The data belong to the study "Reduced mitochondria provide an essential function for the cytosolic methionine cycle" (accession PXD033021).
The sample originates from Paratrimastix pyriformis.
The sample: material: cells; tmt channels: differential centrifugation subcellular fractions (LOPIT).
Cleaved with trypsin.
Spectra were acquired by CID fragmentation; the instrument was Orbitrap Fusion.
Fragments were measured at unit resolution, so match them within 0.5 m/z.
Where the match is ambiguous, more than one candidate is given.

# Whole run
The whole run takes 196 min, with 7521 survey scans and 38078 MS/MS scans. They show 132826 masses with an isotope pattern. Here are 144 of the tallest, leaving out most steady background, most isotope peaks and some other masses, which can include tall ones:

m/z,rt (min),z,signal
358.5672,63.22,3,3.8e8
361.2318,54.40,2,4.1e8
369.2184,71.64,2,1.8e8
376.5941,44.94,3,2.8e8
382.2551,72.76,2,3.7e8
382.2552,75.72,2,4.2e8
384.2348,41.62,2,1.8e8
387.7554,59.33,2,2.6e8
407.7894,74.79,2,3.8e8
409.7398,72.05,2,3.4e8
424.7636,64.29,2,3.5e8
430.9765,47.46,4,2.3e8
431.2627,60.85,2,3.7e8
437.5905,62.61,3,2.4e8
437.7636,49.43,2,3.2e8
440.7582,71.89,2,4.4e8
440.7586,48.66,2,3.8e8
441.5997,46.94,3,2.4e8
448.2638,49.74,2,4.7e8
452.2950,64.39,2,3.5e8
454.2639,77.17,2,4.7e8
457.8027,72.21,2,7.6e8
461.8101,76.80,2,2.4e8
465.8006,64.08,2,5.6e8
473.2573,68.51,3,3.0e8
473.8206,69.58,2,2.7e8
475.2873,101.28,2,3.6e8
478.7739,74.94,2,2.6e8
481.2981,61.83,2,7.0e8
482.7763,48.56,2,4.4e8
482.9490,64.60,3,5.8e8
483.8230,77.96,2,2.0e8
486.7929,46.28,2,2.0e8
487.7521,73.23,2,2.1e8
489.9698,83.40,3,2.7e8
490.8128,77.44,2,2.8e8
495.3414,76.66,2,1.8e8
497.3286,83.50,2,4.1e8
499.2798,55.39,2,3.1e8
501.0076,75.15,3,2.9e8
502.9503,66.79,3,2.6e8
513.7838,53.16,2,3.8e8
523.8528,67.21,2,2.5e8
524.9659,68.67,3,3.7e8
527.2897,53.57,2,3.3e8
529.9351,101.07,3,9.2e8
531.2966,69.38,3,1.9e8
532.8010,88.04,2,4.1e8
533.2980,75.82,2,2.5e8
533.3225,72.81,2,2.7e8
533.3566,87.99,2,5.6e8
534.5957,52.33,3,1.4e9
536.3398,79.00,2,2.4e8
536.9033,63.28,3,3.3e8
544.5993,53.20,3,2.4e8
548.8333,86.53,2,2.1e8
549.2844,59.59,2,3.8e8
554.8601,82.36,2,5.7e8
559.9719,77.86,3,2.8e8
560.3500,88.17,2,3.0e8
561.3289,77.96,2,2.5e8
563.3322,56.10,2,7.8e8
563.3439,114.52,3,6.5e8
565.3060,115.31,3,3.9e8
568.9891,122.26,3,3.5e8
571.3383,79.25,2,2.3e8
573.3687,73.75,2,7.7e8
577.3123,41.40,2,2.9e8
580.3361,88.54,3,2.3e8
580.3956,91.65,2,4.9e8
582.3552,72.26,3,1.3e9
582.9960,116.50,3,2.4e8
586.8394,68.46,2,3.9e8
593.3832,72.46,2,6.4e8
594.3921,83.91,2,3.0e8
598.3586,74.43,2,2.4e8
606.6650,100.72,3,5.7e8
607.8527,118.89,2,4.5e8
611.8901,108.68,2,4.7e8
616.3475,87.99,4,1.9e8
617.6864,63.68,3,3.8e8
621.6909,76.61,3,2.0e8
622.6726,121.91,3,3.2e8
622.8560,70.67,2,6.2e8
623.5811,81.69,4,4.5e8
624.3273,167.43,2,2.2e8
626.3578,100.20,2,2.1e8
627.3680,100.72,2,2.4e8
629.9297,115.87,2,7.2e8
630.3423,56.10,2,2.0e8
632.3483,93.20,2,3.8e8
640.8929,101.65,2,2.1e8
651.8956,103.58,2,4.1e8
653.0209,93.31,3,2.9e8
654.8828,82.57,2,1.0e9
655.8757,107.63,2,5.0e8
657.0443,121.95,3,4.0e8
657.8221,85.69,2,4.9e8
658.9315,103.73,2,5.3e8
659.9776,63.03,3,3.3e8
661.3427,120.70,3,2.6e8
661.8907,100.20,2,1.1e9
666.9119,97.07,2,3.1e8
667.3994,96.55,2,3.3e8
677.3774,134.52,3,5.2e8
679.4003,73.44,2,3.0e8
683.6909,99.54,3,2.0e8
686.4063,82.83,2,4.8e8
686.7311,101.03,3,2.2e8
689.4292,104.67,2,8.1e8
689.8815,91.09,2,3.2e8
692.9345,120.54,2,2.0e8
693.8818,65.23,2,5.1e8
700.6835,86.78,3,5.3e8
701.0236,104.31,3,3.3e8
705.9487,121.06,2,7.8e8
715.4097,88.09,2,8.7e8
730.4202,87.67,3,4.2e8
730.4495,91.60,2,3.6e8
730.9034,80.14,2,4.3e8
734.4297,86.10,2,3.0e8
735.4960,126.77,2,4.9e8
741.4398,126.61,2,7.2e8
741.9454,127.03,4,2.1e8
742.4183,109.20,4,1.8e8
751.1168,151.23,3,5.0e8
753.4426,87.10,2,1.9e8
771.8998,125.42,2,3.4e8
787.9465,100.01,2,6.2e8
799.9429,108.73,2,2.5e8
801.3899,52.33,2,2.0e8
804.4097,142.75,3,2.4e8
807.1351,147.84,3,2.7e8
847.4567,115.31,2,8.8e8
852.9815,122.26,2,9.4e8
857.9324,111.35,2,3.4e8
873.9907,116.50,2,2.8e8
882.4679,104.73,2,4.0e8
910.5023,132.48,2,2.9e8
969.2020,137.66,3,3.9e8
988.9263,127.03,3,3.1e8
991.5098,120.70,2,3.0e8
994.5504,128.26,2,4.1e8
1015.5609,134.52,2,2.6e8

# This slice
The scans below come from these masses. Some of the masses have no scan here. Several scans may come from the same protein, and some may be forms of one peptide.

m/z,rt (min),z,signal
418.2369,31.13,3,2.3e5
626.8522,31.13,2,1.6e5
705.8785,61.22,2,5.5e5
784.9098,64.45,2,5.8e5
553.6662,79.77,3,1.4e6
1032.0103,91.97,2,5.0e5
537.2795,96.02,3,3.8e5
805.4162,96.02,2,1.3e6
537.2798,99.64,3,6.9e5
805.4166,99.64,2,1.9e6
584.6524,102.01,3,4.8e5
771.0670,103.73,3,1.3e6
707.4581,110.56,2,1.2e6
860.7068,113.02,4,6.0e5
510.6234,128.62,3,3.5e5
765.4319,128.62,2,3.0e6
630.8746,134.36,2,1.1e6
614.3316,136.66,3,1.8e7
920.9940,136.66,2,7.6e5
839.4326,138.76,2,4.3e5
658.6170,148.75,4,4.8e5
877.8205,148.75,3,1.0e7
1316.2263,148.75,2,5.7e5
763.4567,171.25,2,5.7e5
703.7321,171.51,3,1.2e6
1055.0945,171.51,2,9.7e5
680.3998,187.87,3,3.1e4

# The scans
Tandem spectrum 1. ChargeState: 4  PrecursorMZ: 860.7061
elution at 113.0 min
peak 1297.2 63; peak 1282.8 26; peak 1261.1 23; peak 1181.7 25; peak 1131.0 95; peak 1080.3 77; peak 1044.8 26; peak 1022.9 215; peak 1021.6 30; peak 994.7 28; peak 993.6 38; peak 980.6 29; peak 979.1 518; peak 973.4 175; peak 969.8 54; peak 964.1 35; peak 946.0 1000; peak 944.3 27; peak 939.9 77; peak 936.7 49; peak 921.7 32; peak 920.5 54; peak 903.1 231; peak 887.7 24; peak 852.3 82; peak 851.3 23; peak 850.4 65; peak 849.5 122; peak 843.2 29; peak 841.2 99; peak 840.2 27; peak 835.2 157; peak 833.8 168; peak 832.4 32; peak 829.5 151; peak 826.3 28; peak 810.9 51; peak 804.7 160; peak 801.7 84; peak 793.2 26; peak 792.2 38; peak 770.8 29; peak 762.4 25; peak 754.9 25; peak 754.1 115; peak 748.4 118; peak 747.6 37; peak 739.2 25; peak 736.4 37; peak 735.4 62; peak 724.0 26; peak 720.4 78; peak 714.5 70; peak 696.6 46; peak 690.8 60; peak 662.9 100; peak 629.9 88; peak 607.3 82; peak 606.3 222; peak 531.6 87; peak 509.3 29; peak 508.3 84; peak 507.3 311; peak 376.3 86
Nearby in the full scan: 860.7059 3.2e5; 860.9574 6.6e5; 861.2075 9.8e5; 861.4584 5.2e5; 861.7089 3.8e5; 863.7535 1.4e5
Annotated peaks:
376.3  y1
507.3  y2
606.3  y3
735.4  y4
849.5  y5
920.5  y6
1021.6  y7
1282.8  y9
835.2  y13++
1297.2  y22++
531.6  b5++
724.0  b9++
944.3  b13++
629.9  b13+++
993.6  b14++
662.9  b14+++
754.1  b17+++
841.2  b19+++
829.5  b3-H2O
508.3  y2 isotope
607.3  y3 isotope
736.4  y4 isotope
850.4  y5 isotope
921.7  y6 isotope
Proposed peptide: (tmt)-K(tmt)IFVDGTLNHMGDVTATC(cam)TANEVMK(tmt)
Match confidence: confident, 99%
Other possibilities: n/a
From: Uncharacterized protein (PAPYR_2234, A0ABQ8URQ0)

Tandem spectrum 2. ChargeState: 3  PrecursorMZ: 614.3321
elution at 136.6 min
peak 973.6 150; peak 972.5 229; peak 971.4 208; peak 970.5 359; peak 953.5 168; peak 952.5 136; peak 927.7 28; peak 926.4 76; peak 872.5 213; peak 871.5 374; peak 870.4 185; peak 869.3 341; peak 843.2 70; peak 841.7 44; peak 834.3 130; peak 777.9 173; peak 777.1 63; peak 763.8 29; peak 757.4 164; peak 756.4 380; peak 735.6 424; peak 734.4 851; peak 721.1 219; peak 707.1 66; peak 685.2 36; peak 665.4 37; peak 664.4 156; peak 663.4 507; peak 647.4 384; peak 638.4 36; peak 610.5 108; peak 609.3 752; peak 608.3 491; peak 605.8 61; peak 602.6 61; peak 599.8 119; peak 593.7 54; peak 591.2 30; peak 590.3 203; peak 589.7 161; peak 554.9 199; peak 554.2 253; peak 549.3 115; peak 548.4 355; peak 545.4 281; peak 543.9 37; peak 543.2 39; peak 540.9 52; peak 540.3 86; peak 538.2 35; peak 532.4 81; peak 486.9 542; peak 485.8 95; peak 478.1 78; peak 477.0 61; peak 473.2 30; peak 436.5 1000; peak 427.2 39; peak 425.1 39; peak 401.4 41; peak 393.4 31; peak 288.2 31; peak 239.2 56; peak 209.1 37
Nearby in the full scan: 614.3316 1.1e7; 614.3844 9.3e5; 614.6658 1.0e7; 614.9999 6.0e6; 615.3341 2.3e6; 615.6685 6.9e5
Annotated peaks:
288.2  y2
401.4  y3
548.4  y4
663.4  y5
734.4  y6
871.5  y7
436.5  y7++
972.5  y8
486.9  y8++
393.4  b1
609.3  b3
756.4  b4
869.3  b5
970.5  b6
485.8  b6++
554.2  b7++
590.3  b8++
647.4  b9++
721.1  b10++
834.3  b12++
427.2  y7-H2O++
952.5  b6-H2O
545.4  b7-H2O++
638.4  b9-H2O++
608.3  prec-H2O+++
549.3  y4 isotope
610.5  b3 isotope
664.4  y5 isotope
735.6  y6 isotope
757.4  b4 isotope
870.4  b5 isotope
872.5  y7 isotope
971.4  b6 isotope
973.6  y8 isotope
Proposed peptide: (tmt)-YTDFLTHADFLLR
Match confidence: confident, 99%
Other possibilities: n/a
From: Oxysterol-binding protein-related protein 8 (PAPYR_5827, A0ABQ8UJ28)

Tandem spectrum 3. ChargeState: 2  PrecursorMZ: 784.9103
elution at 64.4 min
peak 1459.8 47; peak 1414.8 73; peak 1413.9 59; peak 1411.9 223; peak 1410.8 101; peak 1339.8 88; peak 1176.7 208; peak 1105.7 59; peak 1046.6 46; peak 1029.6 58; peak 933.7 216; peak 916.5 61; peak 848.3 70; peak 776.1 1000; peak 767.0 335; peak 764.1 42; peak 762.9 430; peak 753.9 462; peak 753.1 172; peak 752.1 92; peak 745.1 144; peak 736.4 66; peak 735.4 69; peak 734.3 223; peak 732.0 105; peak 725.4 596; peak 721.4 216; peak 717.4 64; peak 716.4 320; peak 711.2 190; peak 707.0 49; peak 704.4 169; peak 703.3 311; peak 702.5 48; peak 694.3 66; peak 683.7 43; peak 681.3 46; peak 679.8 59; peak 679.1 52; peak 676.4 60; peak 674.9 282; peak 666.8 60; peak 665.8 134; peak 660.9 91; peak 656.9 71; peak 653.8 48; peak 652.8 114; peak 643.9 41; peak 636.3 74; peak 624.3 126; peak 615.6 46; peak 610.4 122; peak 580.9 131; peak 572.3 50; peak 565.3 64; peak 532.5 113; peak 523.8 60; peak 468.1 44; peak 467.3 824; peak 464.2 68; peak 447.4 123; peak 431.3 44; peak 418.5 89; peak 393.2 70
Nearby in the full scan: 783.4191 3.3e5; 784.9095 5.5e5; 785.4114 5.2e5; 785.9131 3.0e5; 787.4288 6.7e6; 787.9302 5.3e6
Annotated peaks:
636.3  y6
1105.7  y10
1176.7  y11
393.2  b1
565.3  b3
721.4  b4
933.7  b6
467.3  b6++
1046.6  b7
580.9  b8++
725.4  b11++
734.3  y7-NH3
703.3  b4-H2O
916.5  b6-NH3
1029.6  b7-NH3
776.1  prec-H2O++
735.4  y7-NH3 isotope
Proposed peptide: (tmt)-YATRPDLNSTTT
Match confidence: confident, 99%
Other possibilities: n/a
From: Oxysterol-binding protein-related protein 8 (PAPYR_5827, A0ABQ8UJ28)

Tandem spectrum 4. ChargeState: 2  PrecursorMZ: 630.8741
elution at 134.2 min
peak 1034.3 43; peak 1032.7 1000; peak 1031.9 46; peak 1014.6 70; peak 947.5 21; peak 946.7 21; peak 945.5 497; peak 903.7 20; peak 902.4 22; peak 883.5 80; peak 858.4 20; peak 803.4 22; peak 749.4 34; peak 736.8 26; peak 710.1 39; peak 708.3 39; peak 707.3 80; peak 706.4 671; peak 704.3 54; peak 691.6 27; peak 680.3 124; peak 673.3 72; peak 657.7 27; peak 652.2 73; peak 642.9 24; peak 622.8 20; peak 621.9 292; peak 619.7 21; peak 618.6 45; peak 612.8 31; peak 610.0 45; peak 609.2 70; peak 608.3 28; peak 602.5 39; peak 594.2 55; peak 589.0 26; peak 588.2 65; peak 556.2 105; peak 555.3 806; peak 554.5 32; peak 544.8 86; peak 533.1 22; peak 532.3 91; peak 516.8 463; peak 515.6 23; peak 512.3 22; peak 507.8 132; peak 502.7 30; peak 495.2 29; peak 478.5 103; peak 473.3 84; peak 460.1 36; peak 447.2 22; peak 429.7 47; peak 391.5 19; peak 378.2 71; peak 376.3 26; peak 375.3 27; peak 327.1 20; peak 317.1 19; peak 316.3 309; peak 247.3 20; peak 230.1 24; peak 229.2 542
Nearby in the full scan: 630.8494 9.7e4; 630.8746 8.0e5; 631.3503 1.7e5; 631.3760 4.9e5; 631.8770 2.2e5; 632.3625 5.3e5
Annotated peaks:
229.2  y2
316.3  y3
512.3  y5
609.2  y6
706.4  y7
555.3  b3
652.2  b4
749.4  b5
945.5  b7
1032.7  b8
1014.6  b8-H2O
621.9  prec-H2O++
556.2  b3 isotope
707.3  y7 isotope
946.7  b7 isotope
Proposed peptide: (tmt)-DPLPPPVSPL
Match confidence: confident, 98%
Other possibilities: n/a
From: Uncharacterized protein (PAPYR_2234, A0ABQ8URQ0)

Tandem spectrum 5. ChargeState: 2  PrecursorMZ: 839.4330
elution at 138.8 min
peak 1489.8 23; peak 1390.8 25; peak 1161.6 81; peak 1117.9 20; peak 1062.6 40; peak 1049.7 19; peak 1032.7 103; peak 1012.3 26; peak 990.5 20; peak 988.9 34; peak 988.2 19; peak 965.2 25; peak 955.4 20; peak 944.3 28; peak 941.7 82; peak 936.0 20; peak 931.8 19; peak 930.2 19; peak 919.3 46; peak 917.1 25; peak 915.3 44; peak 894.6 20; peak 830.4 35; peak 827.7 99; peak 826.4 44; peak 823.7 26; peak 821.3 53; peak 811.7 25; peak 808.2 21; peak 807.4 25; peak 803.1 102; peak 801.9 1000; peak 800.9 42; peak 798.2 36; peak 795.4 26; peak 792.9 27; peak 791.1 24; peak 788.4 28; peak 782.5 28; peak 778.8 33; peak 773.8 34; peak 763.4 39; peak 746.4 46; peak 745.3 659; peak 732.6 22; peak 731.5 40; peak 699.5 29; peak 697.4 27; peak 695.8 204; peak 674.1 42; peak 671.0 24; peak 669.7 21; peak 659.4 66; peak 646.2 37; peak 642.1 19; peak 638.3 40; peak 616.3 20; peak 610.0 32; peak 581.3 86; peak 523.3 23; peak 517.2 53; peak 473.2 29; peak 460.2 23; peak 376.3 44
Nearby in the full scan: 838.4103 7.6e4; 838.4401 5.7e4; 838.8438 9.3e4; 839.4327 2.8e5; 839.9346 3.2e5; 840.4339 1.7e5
Annotated peaks:
460.2  y5
517.2  y6
646.2  y7
659.4  b4
788.4  b5
919.3  b6
1032.7  b7
1161.6  b8
1390.8  b11
1489.8  b12
830.4  prec-H2O++
Proposed peptide: (tmt)-QSTIEMLEGGDVIG
Match confidence: probable, 90%
Other possibilities: n/a
From: TLDc domain-containing protein (PAPYR_4056, A0ABQ8UNV9)

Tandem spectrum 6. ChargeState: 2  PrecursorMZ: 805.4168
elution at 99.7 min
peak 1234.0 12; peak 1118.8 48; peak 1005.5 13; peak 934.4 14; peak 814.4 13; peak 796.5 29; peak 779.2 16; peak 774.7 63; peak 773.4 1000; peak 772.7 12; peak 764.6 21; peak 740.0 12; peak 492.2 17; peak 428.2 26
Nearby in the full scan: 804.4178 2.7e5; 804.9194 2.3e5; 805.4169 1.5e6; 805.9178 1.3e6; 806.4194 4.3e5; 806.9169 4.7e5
Annotated peaks:
934.4  y9
1005.5  y10
1118.8  y11
492.2  b2
796.5  prec-H2O++
Proposed peptide: (tmt)-M(ox)DLAGAMNLSVSR
Match confidence: probable, 90%
Other possibilities: n/a
From: Uncharacterized protein (PAPYR_2234, A0ABQ8URQ0)

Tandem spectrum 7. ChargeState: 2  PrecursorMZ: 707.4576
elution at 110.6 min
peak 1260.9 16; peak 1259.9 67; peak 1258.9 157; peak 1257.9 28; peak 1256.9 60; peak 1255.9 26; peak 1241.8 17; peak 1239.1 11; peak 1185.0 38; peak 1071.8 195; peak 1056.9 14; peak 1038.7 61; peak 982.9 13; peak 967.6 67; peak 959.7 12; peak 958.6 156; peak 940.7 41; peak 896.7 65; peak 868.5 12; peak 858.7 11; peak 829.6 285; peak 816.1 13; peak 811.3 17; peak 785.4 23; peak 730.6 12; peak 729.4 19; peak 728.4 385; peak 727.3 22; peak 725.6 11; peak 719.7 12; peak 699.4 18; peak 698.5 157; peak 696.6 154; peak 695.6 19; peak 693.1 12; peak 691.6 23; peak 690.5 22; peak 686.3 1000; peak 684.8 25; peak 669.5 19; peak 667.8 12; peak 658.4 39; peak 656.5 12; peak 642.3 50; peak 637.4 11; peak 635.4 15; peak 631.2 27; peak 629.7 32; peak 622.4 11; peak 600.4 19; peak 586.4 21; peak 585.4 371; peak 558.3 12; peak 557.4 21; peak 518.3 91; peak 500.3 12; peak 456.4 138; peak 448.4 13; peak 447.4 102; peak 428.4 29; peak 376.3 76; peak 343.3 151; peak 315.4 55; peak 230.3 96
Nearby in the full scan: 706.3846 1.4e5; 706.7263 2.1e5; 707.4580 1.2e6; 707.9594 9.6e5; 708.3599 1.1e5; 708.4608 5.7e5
Annotated peaks:
376.3  y1
447.4  y2
518.3  y3
728.4  y5
829.6  y6
958.6  y7
1071.8  y8
343.3  b1
456.4  b2
585.4  b3
686.3  b4
896.7  b6
967.6  b7
1038.7  b8
940.7  y7-H2O
315.4  a1
428.4  a2
557.4  a3
698.5  prec-H2O++
448.4  y2 isotope
586.4  b3 isotope
729.4  y5 isotope
959.7  y7 isotope
Proposed peptide: (tmt)-LLETPLAAK(tmt)
Match confidence: confident, 99%
Other possibilities: n/a
From: Uncharacterized protein (PAPYR_3266, A0ABQ8USC1)

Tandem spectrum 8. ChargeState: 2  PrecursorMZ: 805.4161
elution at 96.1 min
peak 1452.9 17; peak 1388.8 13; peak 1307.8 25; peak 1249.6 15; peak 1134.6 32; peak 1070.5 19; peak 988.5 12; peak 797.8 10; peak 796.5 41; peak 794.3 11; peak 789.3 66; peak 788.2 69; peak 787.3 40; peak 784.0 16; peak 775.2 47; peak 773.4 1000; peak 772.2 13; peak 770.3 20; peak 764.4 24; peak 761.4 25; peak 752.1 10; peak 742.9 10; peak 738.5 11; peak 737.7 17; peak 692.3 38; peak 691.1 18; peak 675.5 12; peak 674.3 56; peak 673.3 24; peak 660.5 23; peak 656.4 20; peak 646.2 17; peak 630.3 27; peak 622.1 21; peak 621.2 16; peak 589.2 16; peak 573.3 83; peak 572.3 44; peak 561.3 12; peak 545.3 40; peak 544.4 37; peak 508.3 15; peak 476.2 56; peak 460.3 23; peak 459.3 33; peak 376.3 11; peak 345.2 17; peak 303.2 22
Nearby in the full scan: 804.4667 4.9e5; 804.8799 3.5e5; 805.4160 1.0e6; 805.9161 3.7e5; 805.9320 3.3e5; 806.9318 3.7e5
Annotated peaks:
476.2  b2
660.5  b4
788.2  b6
544.4  y5-NH3
572.3  b3-NH3
770.3  b6-H2O
796.5  prec-H2O++
Proposed peptide: (tmt)-MDLAGAM(ox)NLSVSR
Match confidence: probable, 90%
Other possibilities: n/a
From: Uncharacterized protein (PAPYR_2234, A0ABQ8URQ0)

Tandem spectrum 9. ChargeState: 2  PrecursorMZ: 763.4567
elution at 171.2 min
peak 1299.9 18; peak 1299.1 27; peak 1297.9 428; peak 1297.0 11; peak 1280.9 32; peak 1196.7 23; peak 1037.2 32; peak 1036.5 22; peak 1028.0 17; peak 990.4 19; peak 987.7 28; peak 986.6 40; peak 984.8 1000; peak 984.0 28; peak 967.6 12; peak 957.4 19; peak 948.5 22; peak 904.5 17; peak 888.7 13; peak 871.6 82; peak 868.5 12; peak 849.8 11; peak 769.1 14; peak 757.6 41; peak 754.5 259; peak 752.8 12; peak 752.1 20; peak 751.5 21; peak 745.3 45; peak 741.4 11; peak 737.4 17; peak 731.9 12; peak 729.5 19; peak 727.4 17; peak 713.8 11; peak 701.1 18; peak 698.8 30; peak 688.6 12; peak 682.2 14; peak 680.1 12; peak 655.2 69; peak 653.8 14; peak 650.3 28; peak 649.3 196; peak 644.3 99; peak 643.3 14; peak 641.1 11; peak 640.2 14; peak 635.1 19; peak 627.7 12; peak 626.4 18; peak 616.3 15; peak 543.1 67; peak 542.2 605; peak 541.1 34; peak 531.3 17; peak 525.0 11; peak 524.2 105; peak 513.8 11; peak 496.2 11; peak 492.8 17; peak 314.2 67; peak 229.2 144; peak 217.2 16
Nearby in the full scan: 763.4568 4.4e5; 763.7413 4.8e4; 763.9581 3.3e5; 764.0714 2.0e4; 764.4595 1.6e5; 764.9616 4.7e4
Annotated peaks:
229.2  y2
542.2  y5
655.2  y6
644.3  b4
757.6  b5
871.6  b6
984.8  b7
1196.7  b9
1297.9  b10
524.2  y5-H2O
751.5  y7-H2O
1280.9  b10-NH3
754.5  prec-H2O++
525.0  y5-H2O isotope
543.1  y5 isotope
1299.1  b10 isotope
Proposed peptide: (tmt)-ISTLINLPDTPL
Match confidence: confident, 99%
Other possibilities: n/a
From: Uncharacterized protein (PAPYR_2234, A0ABQ8URQ0)

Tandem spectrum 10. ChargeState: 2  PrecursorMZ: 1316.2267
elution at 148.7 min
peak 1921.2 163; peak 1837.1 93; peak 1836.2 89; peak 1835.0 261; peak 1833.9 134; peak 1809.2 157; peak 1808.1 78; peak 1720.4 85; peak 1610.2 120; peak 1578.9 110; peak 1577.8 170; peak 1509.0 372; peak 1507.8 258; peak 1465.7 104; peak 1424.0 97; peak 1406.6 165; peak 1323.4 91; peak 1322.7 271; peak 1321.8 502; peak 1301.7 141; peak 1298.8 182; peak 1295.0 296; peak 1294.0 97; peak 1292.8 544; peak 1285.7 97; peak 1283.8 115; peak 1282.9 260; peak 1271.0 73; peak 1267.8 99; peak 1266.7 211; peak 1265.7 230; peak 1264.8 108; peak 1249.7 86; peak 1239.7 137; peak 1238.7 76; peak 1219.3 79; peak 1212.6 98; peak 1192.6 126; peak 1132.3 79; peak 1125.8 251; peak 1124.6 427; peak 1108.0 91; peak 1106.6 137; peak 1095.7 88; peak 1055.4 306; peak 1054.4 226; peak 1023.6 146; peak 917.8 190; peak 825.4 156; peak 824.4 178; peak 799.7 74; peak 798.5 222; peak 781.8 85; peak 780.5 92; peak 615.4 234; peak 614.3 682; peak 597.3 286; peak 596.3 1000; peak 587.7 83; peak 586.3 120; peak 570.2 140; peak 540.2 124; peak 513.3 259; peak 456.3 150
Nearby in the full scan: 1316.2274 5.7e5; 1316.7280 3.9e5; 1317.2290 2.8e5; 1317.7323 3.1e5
Annotated peaks:
596.3  y3
824.4  y5
1054.4  y7
1321.8  y10
1507.8  y11
1833.9  y14
456.3  b2
513.3  b3
614.3  b4
798.5  b6
1023.6  b8
1124.6  b9
1577.8  b13
1808.1  b15
780.5  b6-H2O
1106.6  b9-H2O
1292.8  b10-H2O
597.3  y3 isotope
615.4  b4 isotope
799.7  b6 isotope
1125.8  b9 isotope
1294.0  b10-H2O isotope
1322.7  y10 isotope
1578.9  b13 isotope
Proposed peptide: (tmt)-ILGTPSPQTWPGITELDGYK(tmt)
Match confidence: confident, 99%
Other possibilities: n/a
From: Cell division control protein 2 (PAPYR_7842, A0ABQ8UDE9)

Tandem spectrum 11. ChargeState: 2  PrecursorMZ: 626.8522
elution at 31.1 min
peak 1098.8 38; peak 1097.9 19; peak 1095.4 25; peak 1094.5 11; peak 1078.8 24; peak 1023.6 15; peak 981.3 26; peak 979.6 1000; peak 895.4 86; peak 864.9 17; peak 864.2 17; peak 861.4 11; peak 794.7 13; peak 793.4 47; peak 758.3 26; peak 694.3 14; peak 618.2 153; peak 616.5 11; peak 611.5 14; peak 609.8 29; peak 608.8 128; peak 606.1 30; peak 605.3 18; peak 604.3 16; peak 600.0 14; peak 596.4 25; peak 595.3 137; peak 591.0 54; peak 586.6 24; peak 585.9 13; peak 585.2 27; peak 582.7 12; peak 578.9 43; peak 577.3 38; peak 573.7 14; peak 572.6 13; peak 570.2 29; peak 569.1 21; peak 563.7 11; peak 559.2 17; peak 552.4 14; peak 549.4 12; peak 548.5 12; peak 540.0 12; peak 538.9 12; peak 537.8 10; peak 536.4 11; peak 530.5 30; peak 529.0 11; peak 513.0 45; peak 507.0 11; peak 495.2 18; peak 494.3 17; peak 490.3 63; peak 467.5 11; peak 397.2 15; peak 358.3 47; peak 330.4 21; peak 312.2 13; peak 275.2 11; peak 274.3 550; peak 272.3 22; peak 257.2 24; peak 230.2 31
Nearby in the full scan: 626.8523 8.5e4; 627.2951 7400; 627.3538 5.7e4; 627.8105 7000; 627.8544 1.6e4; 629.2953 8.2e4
Annotated peaks:
274.3  y2
758.3  y7
895.4  y8
358.3  b1
793.4  b5
979.6  b7
1078.8  b8
257.2  y2-NH3
330.4  a1
595.3  a3
618.2  prec-H2O++
Proposed peptide: (tmt)-QHQAVADVR
Match confidence: confident, 99%
Other possibilities: n/a
From: Histidine phosphatase superfamily (PAPYR_1751, A0ABQ8UR72)

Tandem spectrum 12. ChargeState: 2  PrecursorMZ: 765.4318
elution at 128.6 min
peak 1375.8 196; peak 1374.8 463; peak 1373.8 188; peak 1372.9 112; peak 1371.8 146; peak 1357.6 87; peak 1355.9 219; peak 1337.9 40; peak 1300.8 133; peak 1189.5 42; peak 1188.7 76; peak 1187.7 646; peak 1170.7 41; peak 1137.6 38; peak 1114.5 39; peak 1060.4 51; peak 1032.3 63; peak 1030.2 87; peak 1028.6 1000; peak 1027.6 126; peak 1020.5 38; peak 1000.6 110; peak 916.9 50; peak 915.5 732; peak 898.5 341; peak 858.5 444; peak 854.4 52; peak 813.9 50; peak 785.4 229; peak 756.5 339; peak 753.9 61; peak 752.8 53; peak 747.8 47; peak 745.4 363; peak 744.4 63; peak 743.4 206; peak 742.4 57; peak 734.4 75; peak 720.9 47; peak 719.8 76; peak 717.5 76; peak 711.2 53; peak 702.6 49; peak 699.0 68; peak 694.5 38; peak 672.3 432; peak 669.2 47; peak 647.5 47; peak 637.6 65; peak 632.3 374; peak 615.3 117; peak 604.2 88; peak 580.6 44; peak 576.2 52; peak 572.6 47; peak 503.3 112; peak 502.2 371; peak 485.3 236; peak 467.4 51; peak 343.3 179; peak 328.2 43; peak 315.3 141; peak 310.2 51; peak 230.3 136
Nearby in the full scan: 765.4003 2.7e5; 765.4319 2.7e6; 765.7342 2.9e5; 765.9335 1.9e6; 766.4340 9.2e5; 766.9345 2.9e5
Annotated peaks:
502.2  y4
615.3  y5
672.3  y6
785.4  y7
898.5  y8
1027.6  y9
1187.7  y10
343.3  b1
503.3  b2
632.3  b3
745.4  b4
858.5  b5
915.5  b6
1028.6  b7
1355.9  b10
485.3  b2-H2O
315.3  a1
717.5  a4
1000.6  a7
756.5  prec-H2O++
1188.7  y10 isotope
Proposed peptide: (tmt)-IC(cam)ELLGLPTER
Match confidence: confident, 99%
Other possibilities: n/a
From: Vacuolar protein sorting-associated protein 16 (PAPYR_4379, A0ABQ8UMW3)

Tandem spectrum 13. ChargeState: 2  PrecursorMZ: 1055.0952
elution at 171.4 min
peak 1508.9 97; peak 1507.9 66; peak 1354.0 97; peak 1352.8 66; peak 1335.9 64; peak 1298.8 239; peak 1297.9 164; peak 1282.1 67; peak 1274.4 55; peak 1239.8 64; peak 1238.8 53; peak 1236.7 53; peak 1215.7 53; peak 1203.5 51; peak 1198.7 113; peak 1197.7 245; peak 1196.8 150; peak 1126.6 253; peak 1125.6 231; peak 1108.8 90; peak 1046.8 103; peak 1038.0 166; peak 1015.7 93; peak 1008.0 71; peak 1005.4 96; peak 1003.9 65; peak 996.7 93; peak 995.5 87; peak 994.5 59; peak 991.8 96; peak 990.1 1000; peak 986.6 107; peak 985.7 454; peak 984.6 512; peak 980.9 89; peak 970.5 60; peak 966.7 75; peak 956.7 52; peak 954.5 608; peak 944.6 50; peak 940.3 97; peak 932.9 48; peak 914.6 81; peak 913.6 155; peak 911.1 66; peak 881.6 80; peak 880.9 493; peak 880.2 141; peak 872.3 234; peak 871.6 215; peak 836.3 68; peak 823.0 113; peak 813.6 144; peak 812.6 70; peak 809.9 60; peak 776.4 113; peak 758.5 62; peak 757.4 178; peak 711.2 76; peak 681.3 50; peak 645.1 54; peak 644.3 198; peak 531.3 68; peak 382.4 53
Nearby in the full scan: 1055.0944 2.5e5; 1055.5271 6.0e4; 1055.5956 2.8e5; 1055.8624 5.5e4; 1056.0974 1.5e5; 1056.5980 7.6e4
Against scan 9, this peptide measures about 583.28 Da heavier. The peaks in common include that scan's b4, b5, b6, b7, b9 and b10. Moved by the same mass: that scan's y2 to 812.6 (y7 here), y5 to 1125.6 (y10 here), y6 to 1238.8 (y11 here).
Annotated peaks:
812.6  y7
913.6  y8
1125.6  y10
1238.8  y11
1352.8  y12
531.3  b3
644.3  b4
757.4  b5
871.6  b6
984.6  b7
1196.8  b9
1297.9  b10
1507.9  b12
823.0  b13++
880.9  b14++
954.5  b15++
966.7  b7-H2O
956.7  a7
758.5  b5 isotope
914.6  y8 isotope
Proposed peptide: (tmt)-ISTLINLPDTPLHDFAL
Match confidence: confident, 99%
Other possibilities: n/a
From: Uncharacterized protein (PAPYR_2234, A0ABQ8URQ0)

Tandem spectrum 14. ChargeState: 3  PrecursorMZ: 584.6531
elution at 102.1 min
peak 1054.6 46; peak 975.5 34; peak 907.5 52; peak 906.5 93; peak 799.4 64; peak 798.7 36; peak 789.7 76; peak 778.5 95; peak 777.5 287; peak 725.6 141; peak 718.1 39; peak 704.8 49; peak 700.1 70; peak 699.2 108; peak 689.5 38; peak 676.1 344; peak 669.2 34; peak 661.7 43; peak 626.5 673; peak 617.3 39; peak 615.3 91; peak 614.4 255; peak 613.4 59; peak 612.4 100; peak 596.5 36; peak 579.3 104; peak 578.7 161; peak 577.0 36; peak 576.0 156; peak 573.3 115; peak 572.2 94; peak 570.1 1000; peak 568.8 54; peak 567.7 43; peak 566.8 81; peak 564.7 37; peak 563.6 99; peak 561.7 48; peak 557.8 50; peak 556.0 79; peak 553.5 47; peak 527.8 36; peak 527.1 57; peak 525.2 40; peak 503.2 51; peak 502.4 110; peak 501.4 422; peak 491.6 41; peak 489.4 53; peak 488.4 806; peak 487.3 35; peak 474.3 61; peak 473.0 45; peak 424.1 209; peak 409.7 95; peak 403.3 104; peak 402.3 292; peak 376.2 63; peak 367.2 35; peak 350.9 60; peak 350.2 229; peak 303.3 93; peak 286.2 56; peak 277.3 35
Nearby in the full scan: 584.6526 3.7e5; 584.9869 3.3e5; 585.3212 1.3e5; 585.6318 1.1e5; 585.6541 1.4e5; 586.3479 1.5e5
Annotated peaks:
303.3  y2
402.3  y3
501.4  y4
614.4  y5
777.5  y6
906.5  y7
367.2  b1
699.2  b4
350.2  b4++
975.5  b6
488.4  b6++
570.1  b7++
626.5  b8++
676.1  b9++
725.6  b10++
789.7  b11++
596.5  y5-H2O
424.1  b5++ or b2
578.7  prec-H2O+++
403.3  y3 isotope
502.4  y4 isotope
615.3  y5 isotope
778.5  y6 isotope
907.5  y7 isotope
Proposed peptide: (tmt)-HGFQFEYLVVQR
Match confidence: confident, 99%
Other possibilities: n/a
From: Uncharacterized protein (PAPYR_3266, A0ABQ8USC1)

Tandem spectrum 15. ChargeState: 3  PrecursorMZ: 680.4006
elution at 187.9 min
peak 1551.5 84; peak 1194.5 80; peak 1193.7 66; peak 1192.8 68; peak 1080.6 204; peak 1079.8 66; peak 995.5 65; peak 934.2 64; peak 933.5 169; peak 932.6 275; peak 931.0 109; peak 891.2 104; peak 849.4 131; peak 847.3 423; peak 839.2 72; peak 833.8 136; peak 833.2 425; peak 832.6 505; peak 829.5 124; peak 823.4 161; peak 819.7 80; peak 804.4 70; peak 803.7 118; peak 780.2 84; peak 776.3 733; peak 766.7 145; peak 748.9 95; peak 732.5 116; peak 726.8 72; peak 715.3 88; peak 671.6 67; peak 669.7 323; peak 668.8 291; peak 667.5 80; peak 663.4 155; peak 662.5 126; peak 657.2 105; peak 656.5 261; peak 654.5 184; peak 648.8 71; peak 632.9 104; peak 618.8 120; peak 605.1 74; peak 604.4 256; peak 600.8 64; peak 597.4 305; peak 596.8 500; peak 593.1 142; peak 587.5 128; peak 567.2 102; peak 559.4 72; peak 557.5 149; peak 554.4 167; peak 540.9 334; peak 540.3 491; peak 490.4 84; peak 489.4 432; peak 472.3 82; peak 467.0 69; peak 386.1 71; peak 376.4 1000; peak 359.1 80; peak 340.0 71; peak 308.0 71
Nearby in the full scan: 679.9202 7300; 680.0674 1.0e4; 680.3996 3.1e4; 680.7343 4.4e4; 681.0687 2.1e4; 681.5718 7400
Annotated peaks:
376.4  y1
489.4  y2
604.4  y3
732.5  y4
847.3  y5
554.4  y7++
618.8  y8++
849.4  y12++
557.5  b3
656.5  b4
932.6  b6
467.0  b6++
1079.8  b7
540.3  b7++
1192.8  b8
596.8  b8++
654.5  b9++
776.3  b11++
832.6  b12++
587.5  y3-NH3
829.5  y5-H2O
823.4  b12-H2O++
490.4  y2 isotope
933.5  b6 isotope
Proposed peptide: (tmt)-LTLVFEFLDQDLK(tmt)
Match confidence: confident, 99%
Other possibilities: n/a
From: Cell division control protein 2 (PAPYR_7842, A0ABQ8UDE9)

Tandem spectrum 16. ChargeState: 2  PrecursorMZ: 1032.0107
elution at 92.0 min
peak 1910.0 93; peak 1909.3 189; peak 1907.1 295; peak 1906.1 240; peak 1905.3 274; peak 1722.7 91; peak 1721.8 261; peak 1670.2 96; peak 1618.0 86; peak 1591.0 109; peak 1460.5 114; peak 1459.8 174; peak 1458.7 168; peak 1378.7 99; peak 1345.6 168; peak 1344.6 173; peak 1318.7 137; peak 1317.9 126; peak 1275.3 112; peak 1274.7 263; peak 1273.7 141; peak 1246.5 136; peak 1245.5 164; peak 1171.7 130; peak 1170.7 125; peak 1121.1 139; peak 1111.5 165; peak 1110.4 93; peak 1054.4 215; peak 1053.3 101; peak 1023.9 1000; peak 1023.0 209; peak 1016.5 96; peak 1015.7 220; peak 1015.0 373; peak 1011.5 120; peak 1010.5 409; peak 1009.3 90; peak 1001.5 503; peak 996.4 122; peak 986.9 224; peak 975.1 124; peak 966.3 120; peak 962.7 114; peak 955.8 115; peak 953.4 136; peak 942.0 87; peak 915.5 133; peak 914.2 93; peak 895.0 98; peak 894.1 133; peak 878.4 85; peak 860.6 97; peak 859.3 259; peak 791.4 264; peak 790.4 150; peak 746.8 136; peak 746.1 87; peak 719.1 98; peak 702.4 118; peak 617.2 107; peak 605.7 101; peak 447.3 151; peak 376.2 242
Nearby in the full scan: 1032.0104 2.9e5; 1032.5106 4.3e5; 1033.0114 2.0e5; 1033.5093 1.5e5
Annotated peaks:
376.2  y1
447.3  y2
790.4  y6
953.4  y7
1010.5  y8
1170.7  y9
617.2  b3
1053.3  b6
1110.4  b7
1273.7  b8
1344.6  b9
1458.7  b10
702.4  y5-NH3
1245.5  a8
1023.0  prec-H2O++
1023.9  prec-NH3++
1011.5  y8 isotope
1345.6  b9 isotope
1459.8  b10 isotope
Proposed peptide: (tmt)-INC(cam)EFC(cam)GYANGTAK(tmt)
Match confidence: confident, 99%
Other possibilities: n/a
From: Uncharacterized protein (PAPYR_7464, A0ABQ8UD36)

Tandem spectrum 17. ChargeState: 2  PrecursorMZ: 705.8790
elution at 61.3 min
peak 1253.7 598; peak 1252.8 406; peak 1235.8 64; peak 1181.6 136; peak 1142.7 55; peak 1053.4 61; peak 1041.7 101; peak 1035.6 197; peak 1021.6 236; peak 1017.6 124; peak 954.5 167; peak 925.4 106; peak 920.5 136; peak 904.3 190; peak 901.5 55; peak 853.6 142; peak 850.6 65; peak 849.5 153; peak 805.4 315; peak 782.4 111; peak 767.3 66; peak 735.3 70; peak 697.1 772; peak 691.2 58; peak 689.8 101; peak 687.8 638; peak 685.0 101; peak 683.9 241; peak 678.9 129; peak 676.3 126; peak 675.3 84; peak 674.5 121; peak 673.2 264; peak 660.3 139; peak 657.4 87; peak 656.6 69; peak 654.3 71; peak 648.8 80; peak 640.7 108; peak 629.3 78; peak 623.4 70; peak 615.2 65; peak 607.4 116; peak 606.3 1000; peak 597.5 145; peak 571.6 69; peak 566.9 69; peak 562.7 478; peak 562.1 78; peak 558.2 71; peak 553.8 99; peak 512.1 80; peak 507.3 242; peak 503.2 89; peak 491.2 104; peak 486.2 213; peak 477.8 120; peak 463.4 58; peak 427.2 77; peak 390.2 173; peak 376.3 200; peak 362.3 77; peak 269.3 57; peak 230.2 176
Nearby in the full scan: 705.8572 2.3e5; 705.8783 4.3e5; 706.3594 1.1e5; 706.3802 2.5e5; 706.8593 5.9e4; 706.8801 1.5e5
Relative to scan 1, the neutral mass is about 2029.05 Da lighter. Shared peaks include that scan's y1, y2, y3, y4, y5, y6 and y7.
Annotated peaks:
376.3  y1
507.3  y2
606.3  y3
735.3  y4
849.5  y5
920.5  y6
1021.6  y7
390.2  b1
491.2  b2
676.3  b4
805.4  b5
362.3  a1
463.4  a2
697.1  prec-H2O++
607.4  y3 isotope
850.6  y5 isotope
Proposed peptide: (tmt)-C(cam)TANEVMK(tmt)
Match confidence: confident, 99%
Other possibilities: n/a
From: Uncharacterized protein (PAPYR_2234, A0ABQ8URQ0)

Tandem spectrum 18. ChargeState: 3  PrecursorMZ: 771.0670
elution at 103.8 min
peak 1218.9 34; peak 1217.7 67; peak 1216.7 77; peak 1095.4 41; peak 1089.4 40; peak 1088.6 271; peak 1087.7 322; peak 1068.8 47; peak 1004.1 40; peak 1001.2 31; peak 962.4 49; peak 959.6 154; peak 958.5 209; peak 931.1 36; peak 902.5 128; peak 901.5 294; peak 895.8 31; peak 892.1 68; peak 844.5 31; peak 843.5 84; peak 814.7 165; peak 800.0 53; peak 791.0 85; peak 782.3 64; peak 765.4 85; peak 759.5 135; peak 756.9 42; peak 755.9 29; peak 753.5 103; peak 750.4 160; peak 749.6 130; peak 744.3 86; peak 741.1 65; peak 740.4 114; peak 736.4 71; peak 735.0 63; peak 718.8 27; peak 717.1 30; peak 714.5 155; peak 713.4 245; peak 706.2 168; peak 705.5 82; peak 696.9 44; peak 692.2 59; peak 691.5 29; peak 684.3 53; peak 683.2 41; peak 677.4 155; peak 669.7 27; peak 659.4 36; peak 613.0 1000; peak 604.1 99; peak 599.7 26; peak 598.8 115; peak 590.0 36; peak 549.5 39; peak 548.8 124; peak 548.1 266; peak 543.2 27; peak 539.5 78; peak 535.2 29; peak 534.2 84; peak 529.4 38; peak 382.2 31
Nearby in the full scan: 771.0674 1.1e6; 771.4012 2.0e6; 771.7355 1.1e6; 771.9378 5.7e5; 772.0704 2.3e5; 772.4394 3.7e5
Annotated peaks:
713.4  y6
901.5  y8
1087.7  y9
1216.7  y10
677.4  y11++
735.0  y12++
892.1  y15++
529.4  b3
744.3  b5
843.5  b6
958.5  b7
613.0  b9++
706.2  b10++
749.6  b11++
800.0  b12++
740.4  b11-H2O++
791.0  b12-H2O++
765.4  prec-H2O+++
844.5  b6 isotope
902.5  y8 isotope
959.6  b7 isotope
1088.6  y9 isotope
1217.7  y10 isotope
Proposed peptide: (tmt)-GLETNVDHEWSTPLNTIR
Match confidence: confident, 99%
Other possibilities: n/a
From: Uncharacterized protein (PAPYR_2234, A0ABQ8URQ0)

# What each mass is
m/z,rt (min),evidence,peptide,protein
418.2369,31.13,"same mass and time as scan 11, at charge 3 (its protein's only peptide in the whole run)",(tmt)-QHQAVADVR,Histidine phosphatase superfamily (A0ABQ8UR72) (rests on one peptide)
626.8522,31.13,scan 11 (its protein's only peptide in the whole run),(tmt)-QHQAVADVR,Histidine phosphatase superfamily (A0ABQ8UR72) (rests on one peptide)
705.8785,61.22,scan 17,(tmt)-C(cam)TANEVMK(tmt),Uncharacterized protein (A0ABQ8URQ0)
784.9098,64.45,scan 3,(tmt)-YATRPDLNSTTT,Oxysterol-binding protein-related protein 8 (A0ABQ8UJ28)
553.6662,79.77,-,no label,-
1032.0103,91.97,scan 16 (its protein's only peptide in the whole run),(tmt)-INC(cam)EFC(cam)GYANGTAK(tmt),Uncharacterized protein (A0ABQ8UD36) (rests on one peptide)
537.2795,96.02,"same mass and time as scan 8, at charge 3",(tmt)-MDLAGAM(ox)NLSVSR,Uncharacterized protein (A0ABQ8URQ0)
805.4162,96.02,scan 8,(tmt)-MDLAGAM(ox)NLSVSR,Uncharacterized protein (A0ABQ8URQ0)
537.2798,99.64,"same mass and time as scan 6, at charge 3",(tmt)-M(ox)DLAGAMNLSVSR,Uncharacterized protein (A0ABQ8URQ0)
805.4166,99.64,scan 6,(tmt)-M(ox)DLAGAMNLSVSR,Uncharacterized protein (A0ABQ8URQ0)
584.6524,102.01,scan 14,(tmt)-HGFQFEYLVVQR,Uncharacterized protein (A0ABQ8USC1)
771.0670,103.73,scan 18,(tmt)-GLETNVDHEWSTPLNTIR,Uncharacterized protein (A0ABQ8URQ0)
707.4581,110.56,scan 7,(tmt)-LLETPLAAK(tmt),Uncharacterized protein (A0ABQ8USC1)
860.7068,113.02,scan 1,(tmt)-K(tmt)IFVDGTLNHMGDVTATC(cam)TANEVMK(tmt),Uncharacterized protein (A0ABQ8URQ0)
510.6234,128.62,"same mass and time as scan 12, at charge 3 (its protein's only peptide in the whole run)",(tmt)-IC(cam)ELLGLPTER,Vacuolar protein sorting-associated protein 16 (A0ABQ8UMW3) (rests on one peptide)
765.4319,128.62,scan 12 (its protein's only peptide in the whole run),(tmt)-IC(cam)ELLGLPTER,Vacuolar protein sorting-associated protein 16 (A0ABQ8UMW3) (rests on one peptide)
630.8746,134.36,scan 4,(tmt)-DPLPPPVSPL,Uncharacterized protein (A0ABQ8URQ0)
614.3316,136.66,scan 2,(tmt)-YTDFLTHADFLLR,Oxysterol-binding protein-related protein 8 (A0ABQ8UJ28)
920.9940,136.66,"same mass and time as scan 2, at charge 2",(tmt)-YTDFLTHADFLLR,Oxysterol-binding protein-related protein 8 (A0ABQ8UJ28)
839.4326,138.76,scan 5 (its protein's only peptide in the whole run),(tmt)-QSTIEMLEGGDVIG,TLDc domain-containing protein (A0ABQ8UNV9) (rests on one peptide)
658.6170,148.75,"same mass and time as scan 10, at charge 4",(tmt)-ILGTPSPQTWPGITELDGYK(tmt),Cell division control protein 2 (A0ABQ8UDE9)
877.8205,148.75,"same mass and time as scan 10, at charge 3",(tmt)-ILGTPSPQTWPGITELDGYK(tmt),Cell division control protein 2 (A0ABQ8UDE9)
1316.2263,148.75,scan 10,(tmt)-ILGTPSPQTWPGITELDGYK(tmt),Cell division control protein 2 (A0ABQ8UDE9)
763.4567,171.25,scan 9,(tmt)-ISTLINLPDTPL,Uncharacterized protein (A0ABQ8URQ0)
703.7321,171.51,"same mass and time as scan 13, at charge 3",(tmt)-ISTLINLPDTPLHDFAL,Uncharacterized protein (A0ABQ8URQ0)
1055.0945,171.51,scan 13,(tmt)-ISTLINLPDTPLHDFAL,Uncharacterized protein (A0ABQ8URQ0)
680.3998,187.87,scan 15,(tmt)-LTLVFEFLDQDLK(tmt),Cell division control protein 2 (A0ABQ8UDE9)

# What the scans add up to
- Scans 1, 4, 6, 8, 9, 13, 17 and 18: 7 peptides of Uncharacterized protein (PAPYR_2234, A0ABQ8URQ0). These scans cover residues 63-87, 128-162, 253-265 and 297-306 of its 316 residues.
- Scans 2 and 3: 2 peptides of Oxysterol-binding protein-related protein 8 (PAPYR_5827, A0ABQ8UJ28). These scans cover residues 102-114 and 163-174 of its 513 residues.
- Scans 7 and 14: 2 peptides of Uncharacterized protein (PAPYR_3266, A0ABQ8USC1). These scans cover residues 362-373 and 542-550 of its 1097 residues.
- Scans 10 and 15: 2 peptides of Cell division control protein 2 (PAPYR_7842, A0ABQ8UDE9). These scans cover residues 155-167 and 297-316 of its 382 residues.